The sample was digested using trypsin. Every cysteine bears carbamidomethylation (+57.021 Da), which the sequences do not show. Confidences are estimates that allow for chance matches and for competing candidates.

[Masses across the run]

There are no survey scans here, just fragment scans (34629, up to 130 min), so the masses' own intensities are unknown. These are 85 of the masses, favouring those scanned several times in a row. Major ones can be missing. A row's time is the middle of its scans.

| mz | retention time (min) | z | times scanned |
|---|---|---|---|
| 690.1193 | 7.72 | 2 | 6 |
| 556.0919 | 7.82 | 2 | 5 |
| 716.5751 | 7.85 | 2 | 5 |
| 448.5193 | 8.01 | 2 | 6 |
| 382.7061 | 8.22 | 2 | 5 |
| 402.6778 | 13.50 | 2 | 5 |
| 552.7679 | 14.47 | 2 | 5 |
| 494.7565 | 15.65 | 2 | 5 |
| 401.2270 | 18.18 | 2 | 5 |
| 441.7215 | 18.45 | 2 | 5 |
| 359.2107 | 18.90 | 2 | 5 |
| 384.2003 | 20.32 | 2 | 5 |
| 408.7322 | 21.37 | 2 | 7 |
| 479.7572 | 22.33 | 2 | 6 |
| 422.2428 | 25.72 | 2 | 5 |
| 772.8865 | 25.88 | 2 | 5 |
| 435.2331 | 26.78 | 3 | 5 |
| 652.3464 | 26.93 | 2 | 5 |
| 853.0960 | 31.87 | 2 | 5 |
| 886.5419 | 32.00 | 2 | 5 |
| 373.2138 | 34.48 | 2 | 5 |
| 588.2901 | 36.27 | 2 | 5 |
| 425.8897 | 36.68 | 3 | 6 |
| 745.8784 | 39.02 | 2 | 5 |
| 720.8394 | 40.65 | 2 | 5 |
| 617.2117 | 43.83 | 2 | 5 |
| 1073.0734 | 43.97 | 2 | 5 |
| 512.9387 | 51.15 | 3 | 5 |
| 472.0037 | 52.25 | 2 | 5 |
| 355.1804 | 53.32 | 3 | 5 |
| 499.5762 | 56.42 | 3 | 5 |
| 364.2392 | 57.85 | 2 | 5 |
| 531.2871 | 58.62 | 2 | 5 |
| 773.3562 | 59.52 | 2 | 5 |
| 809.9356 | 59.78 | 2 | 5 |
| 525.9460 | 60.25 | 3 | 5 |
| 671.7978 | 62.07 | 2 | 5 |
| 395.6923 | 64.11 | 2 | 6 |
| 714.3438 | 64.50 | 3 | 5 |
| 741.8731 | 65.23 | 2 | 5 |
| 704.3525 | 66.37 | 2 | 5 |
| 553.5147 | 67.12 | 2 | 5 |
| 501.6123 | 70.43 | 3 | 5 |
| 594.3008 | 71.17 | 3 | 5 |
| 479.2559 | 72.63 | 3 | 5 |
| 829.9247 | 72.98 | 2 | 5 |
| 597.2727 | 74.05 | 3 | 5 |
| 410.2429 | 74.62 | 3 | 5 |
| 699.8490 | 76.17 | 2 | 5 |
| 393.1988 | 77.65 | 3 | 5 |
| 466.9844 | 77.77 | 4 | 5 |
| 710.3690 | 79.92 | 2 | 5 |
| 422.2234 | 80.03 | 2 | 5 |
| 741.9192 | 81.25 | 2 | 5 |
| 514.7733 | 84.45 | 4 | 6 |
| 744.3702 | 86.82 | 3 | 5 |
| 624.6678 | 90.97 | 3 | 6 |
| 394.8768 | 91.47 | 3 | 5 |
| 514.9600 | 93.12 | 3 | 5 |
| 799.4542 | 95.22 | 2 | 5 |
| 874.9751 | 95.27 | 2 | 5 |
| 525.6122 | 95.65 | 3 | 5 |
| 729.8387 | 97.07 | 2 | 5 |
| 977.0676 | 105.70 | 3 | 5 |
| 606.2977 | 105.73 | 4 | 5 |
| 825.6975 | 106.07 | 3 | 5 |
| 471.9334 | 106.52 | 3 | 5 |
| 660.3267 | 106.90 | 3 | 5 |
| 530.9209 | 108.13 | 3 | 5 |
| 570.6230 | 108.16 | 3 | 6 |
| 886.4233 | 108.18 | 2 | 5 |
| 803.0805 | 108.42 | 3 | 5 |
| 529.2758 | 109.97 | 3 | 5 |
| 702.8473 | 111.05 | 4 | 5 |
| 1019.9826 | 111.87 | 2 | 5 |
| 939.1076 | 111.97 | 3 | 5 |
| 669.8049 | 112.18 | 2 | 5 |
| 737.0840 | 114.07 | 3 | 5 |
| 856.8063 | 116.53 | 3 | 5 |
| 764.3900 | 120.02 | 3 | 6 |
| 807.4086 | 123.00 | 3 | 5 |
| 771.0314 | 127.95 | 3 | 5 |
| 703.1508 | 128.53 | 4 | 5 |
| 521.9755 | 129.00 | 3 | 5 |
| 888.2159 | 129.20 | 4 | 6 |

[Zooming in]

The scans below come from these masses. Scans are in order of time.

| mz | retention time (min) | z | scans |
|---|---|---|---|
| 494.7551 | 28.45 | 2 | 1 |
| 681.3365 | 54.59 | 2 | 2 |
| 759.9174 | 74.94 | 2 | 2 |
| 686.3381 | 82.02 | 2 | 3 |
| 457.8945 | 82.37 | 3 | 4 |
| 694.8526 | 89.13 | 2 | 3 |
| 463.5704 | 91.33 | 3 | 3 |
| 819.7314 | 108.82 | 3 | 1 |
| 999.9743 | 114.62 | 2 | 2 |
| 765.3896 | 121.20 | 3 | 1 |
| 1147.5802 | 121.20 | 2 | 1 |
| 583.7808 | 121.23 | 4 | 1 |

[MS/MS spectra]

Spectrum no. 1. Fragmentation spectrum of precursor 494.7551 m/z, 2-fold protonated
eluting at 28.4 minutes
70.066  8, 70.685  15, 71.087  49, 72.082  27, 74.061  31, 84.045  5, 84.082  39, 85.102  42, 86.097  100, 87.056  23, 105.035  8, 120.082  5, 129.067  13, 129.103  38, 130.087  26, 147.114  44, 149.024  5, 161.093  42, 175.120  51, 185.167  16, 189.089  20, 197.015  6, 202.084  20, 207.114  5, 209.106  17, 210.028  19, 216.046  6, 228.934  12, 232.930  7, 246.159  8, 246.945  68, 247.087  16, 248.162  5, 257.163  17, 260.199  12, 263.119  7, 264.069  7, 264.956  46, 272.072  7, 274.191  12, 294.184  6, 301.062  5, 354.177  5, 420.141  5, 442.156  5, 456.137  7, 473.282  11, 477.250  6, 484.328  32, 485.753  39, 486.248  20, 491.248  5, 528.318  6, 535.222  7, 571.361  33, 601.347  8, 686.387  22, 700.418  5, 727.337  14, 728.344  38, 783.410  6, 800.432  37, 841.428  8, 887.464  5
Best candidate: TSNDSPIVR (0.99)
Fragment matches:
imm. P: 70.066
imm. V: 72.082
a(1): 74.061
imm. L/I: 86.097
imm. N: 87.056
a(2): 161.093
y(1): 175.120
b(2): 189.089
internal SN: 202.084
y(2)-NH3: 257.163
y(2): 274.191
y(4): 484.328
precursor-H2O++: 485.753
precursor-NH3++: 486.248
y(5): 571.361
y(6): 686.387
y(7)-NH3: 783.410
y(7): 800.432
y(8): 887.464

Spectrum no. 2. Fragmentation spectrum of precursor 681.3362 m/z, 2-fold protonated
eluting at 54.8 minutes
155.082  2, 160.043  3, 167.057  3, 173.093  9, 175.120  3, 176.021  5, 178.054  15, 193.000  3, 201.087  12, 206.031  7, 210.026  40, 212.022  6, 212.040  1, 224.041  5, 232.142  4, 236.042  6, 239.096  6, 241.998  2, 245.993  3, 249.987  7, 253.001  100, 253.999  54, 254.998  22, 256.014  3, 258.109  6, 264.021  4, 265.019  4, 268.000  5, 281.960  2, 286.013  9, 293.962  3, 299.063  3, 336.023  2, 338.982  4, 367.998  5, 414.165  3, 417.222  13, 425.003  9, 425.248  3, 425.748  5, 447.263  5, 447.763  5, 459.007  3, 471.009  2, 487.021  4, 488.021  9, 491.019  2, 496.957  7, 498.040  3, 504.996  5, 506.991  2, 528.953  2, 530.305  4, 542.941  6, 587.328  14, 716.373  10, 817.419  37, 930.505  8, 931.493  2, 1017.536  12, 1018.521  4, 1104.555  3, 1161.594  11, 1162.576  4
Best candidate: AEGSSITEGIGQGR (0.99)
Fragment matches:
a(2): 173.093
y(1): 175.120
b(2): 201.087
y(2): 232.142
b(3): 258.109
b(5)-H2O: 414.165
y(4): 417.222
y(5): 530.305
y(6): 587.328
y(7): 716.373
y(8): 817.419
y(9): 930.505
y(10): 1017.536
y(11): 1104.555
y(12): 1161.594

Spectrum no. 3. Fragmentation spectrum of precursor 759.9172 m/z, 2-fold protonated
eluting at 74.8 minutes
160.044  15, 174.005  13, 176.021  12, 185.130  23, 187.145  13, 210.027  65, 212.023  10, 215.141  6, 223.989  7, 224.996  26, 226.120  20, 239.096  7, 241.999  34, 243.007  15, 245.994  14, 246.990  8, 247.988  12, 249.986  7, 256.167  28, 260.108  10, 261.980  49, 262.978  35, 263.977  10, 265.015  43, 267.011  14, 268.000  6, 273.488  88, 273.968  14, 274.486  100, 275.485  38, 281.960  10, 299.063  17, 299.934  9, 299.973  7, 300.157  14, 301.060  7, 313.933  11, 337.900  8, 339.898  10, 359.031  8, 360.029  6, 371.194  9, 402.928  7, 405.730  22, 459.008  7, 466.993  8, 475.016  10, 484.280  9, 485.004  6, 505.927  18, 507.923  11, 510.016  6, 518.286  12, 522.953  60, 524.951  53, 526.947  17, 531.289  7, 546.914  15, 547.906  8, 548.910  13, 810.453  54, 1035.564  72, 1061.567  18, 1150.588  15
Best candidate: LAALDPQPPAAVAER (0.90)
Fragment matches:
b(2): 185.130
b(3): 256.167
y(8)++: 405.730
b(5): 484.280
y(10)++: 518.286
y(8): 810.453
y(10): 1035.564
y(11): 1150.588

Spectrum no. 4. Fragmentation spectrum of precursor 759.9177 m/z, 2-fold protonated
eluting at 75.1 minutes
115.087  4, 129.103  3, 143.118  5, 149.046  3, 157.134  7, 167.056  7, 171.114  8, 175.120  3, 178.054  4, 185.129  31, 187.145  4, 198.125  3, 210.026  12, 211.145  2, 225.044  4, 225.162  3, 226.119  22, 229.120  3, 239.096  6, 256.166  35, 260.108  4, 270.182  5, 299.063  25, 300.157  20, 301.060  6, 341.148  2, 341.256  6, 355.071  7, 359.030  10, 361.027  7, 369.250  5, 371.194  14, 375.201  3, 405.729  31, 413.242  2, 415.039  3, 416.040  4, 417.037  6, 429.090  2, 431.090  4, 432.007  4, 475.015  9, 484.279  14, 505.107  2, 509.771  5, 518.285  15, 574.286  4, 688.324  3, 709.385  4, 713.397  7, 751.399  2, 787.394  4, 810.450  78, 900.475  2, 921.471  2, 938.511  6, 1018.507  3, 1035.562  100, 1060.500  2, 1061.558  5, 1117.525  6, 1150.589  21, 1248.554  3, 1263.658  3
The same precursor as scan 3 and at about the same time. Recurring here: scan 3's b(2), b(3), b(5), y(8), y(8)++, y(10), y(10)++ and y(11).
Best candidate: LAALDPQPPAAVAER (0.99)
Fragment matches:
internal AV-CO: 143.118
a(2): 157.134
internal AV: 171.114
y(1): 175.120
b(2): 185.129
internal PQ-CO: 198.125
internal PQ: 226.119
internal LD: 229.120
b(3): 256.166
internal ALD: 300.157
internal DPQ: 341.148
a(4): 341.256
b(4): 369.250
internal AALD: 371.194
y(3): 375.201
y(8)++: 405.729
b(5): 484.279
y(10)-NH3++: 509.771
y(10)++: 518.285
b(7): 709.385
y(7): 713.397
y(8): 810.450
y(9): 938.511
y(10): 1035.562
y(11): 1150.589

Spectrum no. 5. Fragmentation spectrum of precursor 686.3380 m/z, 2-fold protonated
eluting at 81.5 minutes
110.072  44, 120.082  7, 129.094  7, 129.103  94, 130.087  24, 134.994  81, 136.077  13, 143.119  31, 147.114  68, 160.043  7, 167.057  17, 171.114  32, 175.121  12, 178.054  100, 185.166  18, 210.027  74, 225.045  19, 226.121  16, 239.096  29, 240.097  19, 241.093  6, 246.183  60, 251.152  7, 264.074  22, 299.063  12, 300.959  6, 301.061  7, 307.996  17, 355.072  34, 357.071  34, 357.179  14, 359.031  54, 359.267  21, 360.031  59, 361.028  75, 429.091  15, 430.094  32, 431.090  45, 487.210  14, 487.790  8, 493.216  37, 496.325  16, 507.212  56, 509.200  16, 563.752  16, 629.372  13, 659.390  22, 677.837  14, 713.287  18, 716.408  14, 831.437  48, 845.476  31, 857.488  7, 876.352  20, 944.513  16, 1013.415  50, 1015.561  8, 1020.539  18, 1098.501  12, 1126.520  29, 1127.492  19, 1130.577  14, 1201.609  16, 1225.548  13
Best candidate: [-17.0265]-QGDDKWYHIVK (0.99)
Fragment matches:
imm. H: 110.072
y(1)-H2O: 129.103
y(1)-NH3: 130.087
imm. Y: 136.077
y(1): 147.114
y(2): 246.183
y(3): 359.267
internal WYH: 487.210
y(4): 496.325
b(8)++: 507.212
b(5)-H2O: 509.200
b(9)++: 563.752
y(5): 659.390
precursor-NH3++: 677.837
b(6): 713.287
y(6): 845.476
b(7): 876.352
b(8): 1013.415
b(10): 1225.548

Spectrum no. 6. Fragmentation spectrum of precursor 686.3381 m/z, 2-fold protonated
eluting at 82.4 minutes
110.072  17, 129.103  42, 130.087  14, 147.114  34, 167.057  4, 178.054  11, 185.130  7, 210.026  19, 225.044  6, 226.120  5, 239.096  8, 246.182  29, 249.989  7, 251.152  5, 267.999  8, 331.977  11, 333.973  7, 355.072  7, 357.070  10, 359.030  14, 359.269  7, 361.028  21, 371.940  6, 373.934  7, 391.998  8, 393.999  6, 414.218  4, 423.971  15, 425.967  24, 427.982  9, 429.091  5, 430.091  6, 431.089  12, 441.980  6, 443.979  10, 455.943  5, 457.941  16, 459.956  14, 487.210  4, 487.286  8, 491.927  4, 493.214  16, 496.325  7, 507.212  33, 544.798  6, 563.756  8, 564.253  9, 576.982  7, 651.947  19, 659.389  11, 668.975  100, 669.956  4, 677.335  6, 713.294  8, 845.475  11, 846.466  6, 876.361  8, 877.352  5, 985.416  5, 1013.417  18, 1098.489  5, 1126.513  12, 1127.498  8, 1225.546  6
The same precursor as scan 5. Shared peaks include that scan's b(8)++, b(9)++, y(1), y(2), y(3), y(4), y(5) and y(6).
Best candidate: [-17.0265]-QGDDKWYHIVK (0.99)
Fragment matches:
imm. H: 110.072
y(1)-H2O: 129.103
y(1)-NH3: 130.087
y(1): 147.114
y(2): 246.182
y(3): 359.269
internal YHI: 414.218
internal WYH: 487.210
y(7)++: 487.286
y(4): 496.325
b(8)++: 507.212
y(8)++: 544.798
b(9)++: 563.756
b(9)++ isotope: 564.253
y(5): 659.389
precursor-H2O++: 677.335
b(6): 713.294
y(6): 845.475
b(7): 876.361
a(8): 985.416
b(8): 1013.417
b(9): 1126.513

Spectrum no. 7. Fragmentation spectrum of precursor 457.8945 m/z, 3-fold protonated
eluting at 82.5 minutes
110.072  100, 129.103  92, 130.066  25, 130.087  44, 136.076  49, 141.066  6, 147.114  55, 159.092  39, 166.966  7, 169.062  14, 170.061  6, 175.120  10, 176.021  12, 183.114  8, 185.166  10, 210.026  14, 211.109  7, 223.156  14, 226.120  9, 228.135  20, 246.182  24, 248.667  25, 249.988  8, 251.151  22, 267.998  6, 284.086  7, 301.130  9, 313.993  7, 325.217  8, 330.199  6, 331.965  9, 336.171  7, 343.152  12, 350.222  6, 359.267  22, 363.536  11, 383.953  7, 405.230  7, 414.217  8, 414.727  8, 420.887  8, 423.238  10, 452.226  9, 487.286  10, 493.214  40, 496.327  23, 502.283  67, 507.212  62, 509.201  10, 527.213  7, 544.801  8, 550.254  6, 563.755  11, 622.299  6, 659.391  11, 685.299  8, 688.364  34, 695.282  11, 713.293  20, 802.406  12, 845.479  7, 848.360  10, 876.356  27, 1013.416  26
Same neutral mass as scan 6, in a different charge state and at about the same time. The peaks in common include that scan's y(1), y(2), y(3), y(4), y(5), y(6), y(7)++ and y(8)++.
Best candidate: [-17.0265]-QGDDKWYHIVK (0.99)
Fragment matches:
imm. H: 110.072
y(1)-H2O: 129.103
y(1)-NH3: 130.087
imm. Y: 136.076
a(2): 141.066
y(1): 147.114
imm. W: 159.092
b(2): 169.062
internal HI-CO: 223.156
y(2): 246.182
y(4)++: 248.667
internal HI: 251.151
b(3): 284.086
internal YH: 301.130
y(5)++: 330.199
internal HIV: 350.222
y(3): 359.267
y(8)+++: 363.536
internal YHI: 414.217
y(6)-NH3++: 414.727
y(10)+++: 420.887
y(6)++: 423.238
precursor-NH3+++: 452.226
y(7)++: 487.286
y(4): 496.327
b(8)++: 507.212
b(5)-H2O: 509.201
b(5): 527.213
y(8)++: 544.801
b(9)++: 563.755
y(5): 659.391
a(6): 685.299
b(6)-H2O: 695.282
b(6): 713.293
y(6): 845.479
a(7): 848.360
b(7): 876.356
b(8): 1013.416

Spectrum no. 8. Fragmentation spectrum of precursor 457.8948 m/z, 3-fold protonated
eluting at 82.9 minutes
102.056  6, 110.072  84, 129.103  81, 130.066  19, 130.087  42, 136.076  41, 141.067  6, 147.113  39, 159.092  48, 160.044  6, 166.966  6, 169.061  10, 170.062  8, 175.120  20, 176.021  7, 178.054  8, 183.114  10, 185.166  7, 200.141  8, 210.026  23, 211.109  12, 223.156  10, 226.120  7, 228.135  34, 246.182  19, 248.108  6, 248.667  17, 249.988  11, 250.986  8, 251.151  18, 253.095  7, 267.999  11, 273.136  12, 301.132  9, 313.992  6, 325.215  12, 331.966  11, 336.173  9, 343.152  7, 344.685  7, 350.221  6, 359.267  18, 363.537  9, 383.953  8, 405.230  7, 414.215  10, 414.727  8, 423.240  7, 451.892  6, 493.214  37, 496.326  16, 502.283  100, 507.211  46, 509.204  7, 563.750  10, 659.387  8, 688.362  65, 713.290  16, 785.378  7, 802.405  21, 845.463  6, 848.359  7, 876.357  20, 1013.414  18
Same precursor as scan 7 and at about the same time. The peaks in common include that scan's y(2), y(3), y(4), y(4)++, y(5), y(6), y(6)++ and y(8)+++.
Best candidate: [-17.0265]-QGDDKWYHIVK (0.99)
Fragment matches:
imm. H: 110.072
y(1)-H2O: 129.103
y(1)-NH3: 130.087
imm. Y: 136.076
a(2): 141.067
y(1): 147.113
imm. W: 159.092
b(2): 169.061
internal HI-CO: 223.156
y(2): 246.182
y(4)++: 248.667
internal HI: 251.151
internal YH-CO: 273.136
internal YH: 301.132
internal HIV: 350.221
y(3): 359.267
y(8)+++: 363.537
internal YHI: 414.215
y(6)-NH3++: 414.727
y(6)++: 423.240
precursor-H2O+++: 451.892
y(4): 496.326
b(8)++: 507.211
b(5)-H2O: 509.204
b(9)++: 563.750
y(5): 659.387
b(6): 713.290
y(6): 845.463
a(7): 848.359
b(7): 876.357
b(8): 1013.414

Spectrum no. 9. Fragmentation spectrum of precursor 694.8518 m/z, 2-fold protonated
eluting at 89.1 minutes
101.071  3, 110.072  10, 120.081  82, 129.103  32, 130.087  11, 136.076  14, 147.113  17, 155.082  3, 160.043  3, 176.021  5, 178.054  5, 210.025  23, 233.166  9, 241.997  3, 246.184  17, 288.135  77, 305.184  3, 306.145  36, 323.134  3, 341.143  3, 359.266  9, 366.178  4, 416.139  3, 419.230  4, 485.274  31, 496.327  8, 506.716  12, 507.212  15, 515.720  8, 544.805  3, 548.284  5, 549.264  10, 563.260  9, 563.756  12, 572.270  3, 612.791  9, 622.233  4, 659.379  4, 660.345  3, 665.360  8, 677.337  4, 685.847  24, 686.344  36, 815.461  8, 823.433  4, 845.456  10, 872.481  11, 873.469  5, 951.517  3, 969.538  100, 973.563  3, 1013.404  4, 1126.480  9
Compared with scan 8, the neutral mass is about 17.03 Da heavier. Recurring here: that scan's y(1), y(2), y(3), y(4), y(5) and y(6). Moved by the same mass, divided by the ion's charge: scan 8's b(8)++ to 515.720, b(9)++ to 572.270.
Best candidate: QGDDKWYHIVK (0.99)
Fragment matches:
a(1): 101.071
imm. H: 110.072
y(1)-H2O: 129.103
y(1)-NH3: 130.087
imm. Y: 136.076
y(1): 147.113
y(2): 246.184
y(3): 359.266
b(4): 416.139
y(4): 496.327
b(8)-H2O++: 506.716
b(8)-NH3++: 507.212
b(8)++: 515.720
y(8)++: 544.805
b(9)-H2O++: 563.260
b(9)-NH3++: 563.756
b(9)++: 572.270
b(10)-H2O++: 612.791
y(5): 659.379
precursor-H2O++: 685.847
precursor-NH3++: 686.344
y(6): 845.456
y(7): 973.563
b(8)-NH3: 1013.404
b(9)-NH3: 1126.480

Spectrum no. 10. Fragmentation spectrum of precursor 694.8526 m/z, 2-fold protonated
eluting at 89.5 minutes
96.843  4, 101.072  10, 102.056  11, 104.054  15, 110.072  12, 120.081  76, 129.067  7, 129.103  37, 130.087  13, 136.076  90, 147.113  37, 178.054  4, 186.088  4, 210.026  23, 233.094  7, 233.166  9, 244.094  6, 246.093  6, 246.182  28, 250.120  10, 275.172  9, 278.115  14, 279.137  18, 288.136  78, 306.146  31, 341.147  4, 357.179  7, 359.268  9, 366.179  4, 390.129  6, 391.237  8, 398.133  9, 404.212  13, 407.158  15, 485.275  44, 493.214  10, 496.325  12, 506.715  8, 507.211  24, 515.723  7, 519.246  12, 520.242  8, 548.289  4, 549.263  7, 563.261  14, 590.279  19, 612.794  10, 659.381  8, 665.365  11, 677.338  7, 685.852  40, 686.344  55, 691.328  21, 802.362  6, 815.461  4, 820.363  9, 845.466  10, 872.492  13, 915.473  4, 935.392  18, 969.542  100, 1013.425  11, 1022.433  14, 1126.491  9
The same precursor as scan 9 and at about the same time. Shared peaks include that scan's b(8)++, y(1), y(2), y(3), y(4), y(5) and y(6).
Best candidate: QGDDKWYHIVK (0.99)
Fragment matches:
a(1): 101.072
imm. H: 110.072
y(1)-H2O: 129.103
y(1)-NH3: 130.087
imm. Y: 136.076
y(1): 147.113
b(2): 186.088
y(2): 246.182
y(3): 359.268
b(4)-H2O: 398.133
y(4): 496.325
b(8)-H2O++: 506.715
b(8)-NH3++: 507.211
b(8)++: 515.723
b(9)-H2O++: 563.261
b(10)-H2O++: 612.794
y(5): 659.381
precursor-H2O++: 685.852
precursor-NH3++: 686.344
y(6): 845.466
b(8)-NH3: 1013.425
b(9)-NH3: 1126.491

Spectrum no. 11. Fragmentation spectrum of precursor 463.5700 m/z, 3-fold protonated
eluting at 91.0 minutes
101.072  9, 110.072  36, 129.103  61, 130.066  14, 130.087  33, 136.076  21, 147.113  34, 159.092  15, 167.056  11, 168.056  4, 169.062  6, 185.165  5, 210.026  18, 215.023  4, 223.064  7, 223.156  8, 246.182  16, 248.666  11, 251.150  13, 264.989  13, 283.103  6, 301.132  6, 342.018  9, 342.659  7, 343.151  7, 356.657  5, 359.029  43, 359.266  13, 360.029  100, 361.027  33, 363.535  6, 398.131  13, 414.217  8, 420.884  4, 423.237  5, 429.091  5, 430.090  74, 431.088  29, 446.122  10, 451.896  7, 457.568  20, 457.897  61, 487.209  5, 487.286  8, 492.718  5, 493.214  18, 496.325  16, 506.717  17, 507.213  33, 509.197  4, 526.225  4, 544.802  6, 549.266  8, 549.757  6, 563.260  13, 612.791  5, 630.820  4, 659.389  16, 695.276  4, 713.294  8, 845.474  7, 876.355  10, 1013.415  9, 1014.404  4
Same neutral mass as scan 9, in a different charge state, but 2 min later. Recurring here: that scan's y(1), y(2), y(3), y(4), y(5), y(6) and y(8)++.
Best candidate: QGDDKWYHIVK (0.99)
Fragment matches:
a(1): 101.072
imm. H: 110.072
y(1)-H2O: 129.103
y(1)-NH3: 130.087
imm. Y: 136.076
y(1): 147.113
imm. W: 159.092
b(2)-NH3: 169.062
internal HI-CO: 223.156
y(2): 246.182
y(4)++: 248.666
internal HI: 251.150
b(3)-H2O: 283.103
internal YH: 301.132
b(6)-H2O++: 356.657
y(3): 359.266
y(8)+++: 363.535
b(4)-H2O: 398.131
internal YHI: 414.217
y(10)+++: 420.884
y(6)++: 423.237
precursor-H2O+++: 457.568
precursor-NH3+++: 457.897
internal WYH: 487.209
y(7)++: 487.286
y(4): 496.325
b(8)-H2O++: 506.717
b(8)-NH3++: 507.213
b(5)-H2O: 526.225
y(8)++: 544.802
b(9)-H2O++: 563.260
b(10)-H2O++: 612.791
y(10)++: 630.820
y(5): 659.389
b(6)-NH3: 713.294
y(6): 845.474
b(7)-NH3: 876.355
b(8)-NH3: 1013.415

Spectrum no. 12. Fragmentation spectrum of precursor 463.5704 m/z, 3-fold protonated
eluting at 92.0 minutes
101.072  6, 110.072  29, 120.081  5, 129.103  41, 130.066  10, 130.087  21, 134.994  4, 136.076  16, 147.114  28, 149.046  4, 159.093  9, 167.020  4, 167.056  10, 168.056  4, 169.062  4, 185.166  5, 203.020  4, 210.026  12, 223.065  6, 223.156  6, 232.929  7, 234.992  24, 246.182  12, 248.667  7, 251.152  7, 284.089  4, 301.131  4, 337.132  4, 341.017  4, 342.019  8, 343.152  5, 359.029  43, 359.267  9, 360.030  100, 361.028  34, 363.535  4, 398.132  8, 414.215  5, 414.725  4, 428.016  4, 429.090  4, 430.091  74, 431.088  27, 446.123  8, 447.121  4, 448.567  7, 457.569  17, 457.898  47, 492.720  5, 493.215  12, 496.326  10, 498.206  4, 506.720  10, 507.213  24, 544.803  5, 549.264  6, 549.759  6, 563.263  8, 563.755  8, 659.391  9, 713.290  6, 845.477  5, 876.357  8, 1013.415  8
The same neutral mass as scan 9, at another charge, but 3 min later. Shared peaks include scan 9's y(1), y(2), y(3), y(4), y(5) and y(8)++.
Best candidate: QGDDKWYHIVK (0.99)
Fragment matches:
a(1): 101.072
imm. H: 110.072
y(1)-H2O: 129.103
y(1)-NH3: 130.087
imm. Y: 136.076
y(1): 147.114
imm. W: 159.093
b(2)-NH3: 169.062
y(2): 246.182
y(4)++: 248.667
b(3)-NH3: 284.089
y(3): 359.267
y(8)+++: 363.535
b(4)-H2O: 398.132
internal YHI: 414.215
y(6)-NH3++: 414.725
precursor-H2O+++: 457.569
precursor-NH3+++: 457.898
y(4): 496.326
b(8)-H2O++: 506.720
b(8)-NH3++: 507.213
y(8)++: 544.803
b(9)-H2O++: 563.263
b(9)-NH3++: 563.755
y(5): 659.391
b(6)-NH3: 713.290
y(6): 845.477
b(7)-NH3: 876.357
b(8)-NH3: 1013.415

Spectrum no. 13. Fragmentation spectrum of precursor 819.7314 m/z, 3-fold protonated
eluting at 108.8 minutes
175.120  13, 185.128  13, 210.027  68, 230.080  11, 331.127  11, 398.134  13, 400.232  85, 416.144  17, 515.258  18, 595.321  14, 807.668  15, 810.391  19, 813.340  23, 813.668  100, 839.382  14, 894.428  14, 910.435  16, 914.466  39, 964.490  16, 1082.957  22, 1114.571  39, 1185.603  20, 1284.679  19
Best candidate: DAGGDLTEGDIQVASLHYVDPQR isolated at M+1 (0.90)
Fragment matches:
y(1): 175.120
internal GGD: 230.080
b(5)-H2O: 398.134
y(3): 400.232
b(5): 416.144
y(4): 515.258
y(17)++: 964.490
y(9): 1114.571
y(10): 1185.603
y(11): 1284.679

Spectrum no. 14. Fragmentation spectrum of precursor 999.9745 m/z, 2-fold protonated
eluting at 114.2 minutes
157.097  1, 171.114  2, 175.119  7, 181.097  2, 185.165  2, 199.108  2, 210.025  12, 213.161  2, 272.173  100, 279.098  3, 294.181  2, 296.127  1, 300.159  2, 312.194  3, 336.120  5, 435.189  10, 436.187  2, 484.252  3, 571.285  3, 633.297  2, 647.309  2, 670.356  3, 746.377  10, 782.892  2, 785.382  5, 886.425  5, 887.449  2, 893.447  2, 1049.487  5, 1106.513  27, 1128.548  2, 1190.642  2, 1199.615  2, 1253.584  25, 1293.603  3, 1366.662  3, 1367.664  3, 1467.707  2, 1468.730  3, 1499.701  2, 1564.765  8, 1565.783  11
Best candidate: VGYDPTLFGYTDVSPDPR (0.99)
Fragment matches:
b(2): 157.097
internal PT-CO: 171.114
y(1): 175.119
internal PT-H2O: 181.097
internal PT: 199.108
y(2): 272.173
internal YD: 279.098
internal PTL-H2O: 294.181
internal PTL: 312.194
internal GYD: 336.120
b(4): 435.189
y(4): 484.252
y(5): 571.285
b(6): 633.297
y(6): 670.356
b(7): 746.377
y(14)++: 782.892
y(7): 785.382
y(8): 886.425
b(8): 893.447
y(9): 1049.487
y(10): 1106.513
y(11): 1253.584
y(12): 1366.662
y(12) isotope: 1367.664
y(13): 1467.707
y(14): 1564.765

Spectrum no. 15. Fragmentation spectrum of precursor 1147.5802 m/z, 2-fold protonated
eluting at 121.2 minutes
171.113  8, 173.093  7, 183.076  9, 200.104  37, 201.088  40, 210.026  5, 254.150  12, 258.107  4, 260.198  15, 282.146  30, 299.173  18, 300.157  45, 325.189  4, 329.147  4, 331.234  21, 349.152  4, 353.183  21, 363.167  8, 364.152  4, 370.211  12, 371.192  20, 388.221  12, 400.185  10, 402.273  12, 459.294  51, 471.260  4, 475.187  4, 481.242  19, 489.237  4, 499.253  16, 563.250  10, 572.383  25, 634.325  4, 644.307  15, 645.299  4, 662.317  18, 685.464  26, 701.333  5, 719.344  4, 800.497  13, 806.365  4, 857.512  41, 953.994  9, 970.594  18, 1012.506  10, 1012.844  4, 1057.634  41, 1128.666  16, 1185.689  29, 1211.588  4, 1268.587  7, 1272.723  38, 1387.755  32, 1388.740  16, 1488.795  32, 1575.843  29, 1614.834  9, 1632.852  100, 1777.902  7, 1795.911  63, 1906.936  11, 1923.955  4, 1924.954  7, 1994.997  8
Best candidate: EAVAQYGSTDSGASLGDILGAALK (0.99)
Fragment matches:
internal AV: 171.113
a(2): 173.093
b(2)-H2O: 183.076
internal AQ: 200.104
b(2): 201.088
y(2): 260.198
b(3)-H2O: 282.146
internal VAQ: 299.173
b(3): 300.157
y(3): 331.234
internal QYG: 349.152
b(4)-H2O: 353.183
internal AQY: 363.167
internal AVAQ: 370.211
b(4): 371.192
y(4): 402.273
y(5): 459.294
a(5): 471.260
b(5)-H2O: 481.242
b(5): 499.253
y(6): 572.383
a(6): 634.325
b(6)-H2O: 644.307
b(6): 662.317
y(7): 685.464
b(7)-H2O: 701.333
b(7): 719.344
y(8): 800.497
b(8): 806.365
y(9): 857.512
y(10): 970.594
y(11): 1057.634
y(12): 1128.666
y(13): 1185.689
y(14): 1272.723
y(15): 1387.755
y(16): 1488.795
y(17): 1575.843
y(18)-H2O: 1614.834
y(18): 1632.852
y(19)-H2O: 1777.902
y(19): 1795.911
y(20)-NH3: 1906.936
y(21): 1994.997

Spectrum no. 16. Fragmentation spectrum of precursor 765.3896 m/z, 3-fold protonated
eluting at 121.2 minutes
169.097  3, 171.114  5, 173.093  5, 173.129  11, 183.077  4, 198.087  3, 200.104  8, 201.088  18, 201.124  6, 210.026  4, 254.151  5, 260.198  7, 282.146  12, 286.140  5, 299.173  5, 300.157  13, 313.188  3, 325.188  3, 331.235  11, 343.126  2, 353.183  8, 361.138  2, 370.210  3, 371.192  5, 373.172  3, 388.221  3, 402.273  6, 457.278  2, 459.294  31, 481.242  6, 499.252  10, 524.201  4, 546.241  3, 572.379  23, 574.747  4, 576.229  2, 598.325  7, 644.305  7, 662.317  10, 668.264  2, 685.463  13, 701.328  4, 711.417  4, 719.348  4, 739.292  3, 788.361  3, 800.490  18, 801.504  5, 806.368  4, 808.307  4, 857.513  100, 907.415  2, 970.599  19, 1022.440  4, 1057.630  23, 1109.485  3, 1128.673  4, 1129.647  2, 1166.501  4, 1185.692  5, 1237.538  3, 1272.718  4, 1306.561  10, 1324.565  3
The same neutral mass as scan 15, at another charge and at about the same time. Recurring here: scan 15's y(7), y(8), y(9), y(10), y(11), y(12), y(13) and y(14).
Best candidate: EAVAQYGSTDSGASLGDILGAALK (0.99)
Fragment matches:
internal AV: 171.114
a(2): 173.093
internal SL-CO: 173.129
b(2)-H2O: 183.077
internal AQ: 200.104
b(2): 201.088
internal SL: 201.124
y(2): 260.198
b(3)-H2O: 282.146
internal LGD: 286.140
internal VAQ: 299.173
b(3): 300.157
internal LGAA: 313.188
y(3): 331.235
b(4)-H2O: 353.183
internal GSTD: 361.138
internal AVAQ: 370.210
b(4): 371.192
internal SLGD: 373.172
y(4): 402.273
y(5): 459.294
b(5)-H2O: 481.242
b(5): 499.252
y(6): 572.379
b(6)-H2O: 644.305
b(6): 662.317
y(7): 685.463
b(7)-H2O: 701.328
b(8)-H2O: 788.361
y(8): 800.490
b(8): 806.368
y(9): 857.513
b(9): 907.415
y(10): 970.599
b(10): 1022.440
y(11): 1057.630
b(11): 1109.485
y(12): 1128.673
b(12): 1166.501
y(13): 1185.692
b(13): 1237.538
y(14): 1272.718
b(14)-H2O: 1306.561
b(14): 1324.565

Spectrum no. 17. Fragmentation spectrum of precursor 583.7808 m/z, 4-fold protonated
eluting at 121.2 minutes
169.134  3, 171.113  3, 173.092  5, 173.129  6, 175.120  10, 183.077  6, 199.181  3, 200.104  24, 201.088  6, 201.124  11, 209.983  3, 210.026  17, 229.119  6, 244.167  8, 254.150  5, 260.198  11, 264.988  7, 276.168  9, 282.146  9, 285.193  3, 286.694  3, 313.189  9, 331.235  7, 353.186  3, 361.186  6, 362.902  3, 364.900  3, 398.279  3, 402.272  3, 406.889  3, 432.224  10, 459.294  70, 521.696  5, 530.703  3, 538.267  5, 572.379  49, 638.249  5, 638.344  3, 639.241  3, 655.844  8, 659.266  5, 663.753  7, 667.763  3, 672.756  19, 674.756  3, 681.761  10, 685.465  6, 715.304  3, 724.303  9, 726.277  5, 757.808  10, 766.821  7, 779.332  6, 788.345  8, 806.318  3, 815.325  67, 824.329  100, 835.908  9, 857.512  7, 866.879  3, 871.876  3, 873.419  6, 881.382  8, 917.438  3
Best candidate: EAVAQYGSTDSGASLGDILGAALK with a calcium ion in place of two protons (+37.947 Da) (unlocalised) (0.40); other (0.60)
Fragment matches:
a(2): 173.092
b(2)-H2O: 183.077
internal GAA: 200.104
b(2): 201.088
y(2): 260.198
b(3)-H2O: 282.146
y(6)++: 286.694
internal LGAA: 313.189
y(3): 331.235
b(4)-H2O: 353.186
y(4): 402.272
y(5): 459.294
y(6): 572.379
y(7): 685.465
y(18)++: 835.908
y(9): 857.512
y(19)++: 917.438

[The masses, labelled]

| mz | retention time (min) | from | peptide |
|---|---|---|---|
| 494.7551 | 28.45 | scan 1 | TSNDSPIVR |
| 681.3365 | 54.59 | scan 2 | AEGSSITEGIGQGR |
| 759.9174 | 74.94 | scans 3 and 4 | LAALDPQPPAAVAER |
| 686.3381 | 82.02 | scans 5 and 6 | [-17.0265]-QGDDKWYHIVK |
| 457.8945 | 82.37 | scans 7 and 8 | [-17.0265]-QGDDKWYHIVK |
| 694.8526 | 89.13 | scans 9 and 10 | QGDDKWYHIVK |
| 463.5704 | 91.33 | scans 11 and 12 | QGDDKWYHIVK |
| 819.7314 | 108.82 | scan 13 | DAGGDLTEGDIQVASLHYVDPQR isolated at M+1 |
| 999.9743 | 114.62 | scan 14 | VGYDPTLFGYTDVSPDPR |
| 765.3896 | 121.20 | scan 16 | EAVAQYGSTDSGASLGDILGAALK |
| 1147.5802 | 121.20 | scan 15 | EAVAQYGSTDSGASLGDILGAALK |
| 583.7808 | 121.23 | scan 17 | EAVAQYGSTDSGASLGDILGAALK, carrying a calcium ion in place of two protons (+37.947 Da) at an undetermined site (only a guess) |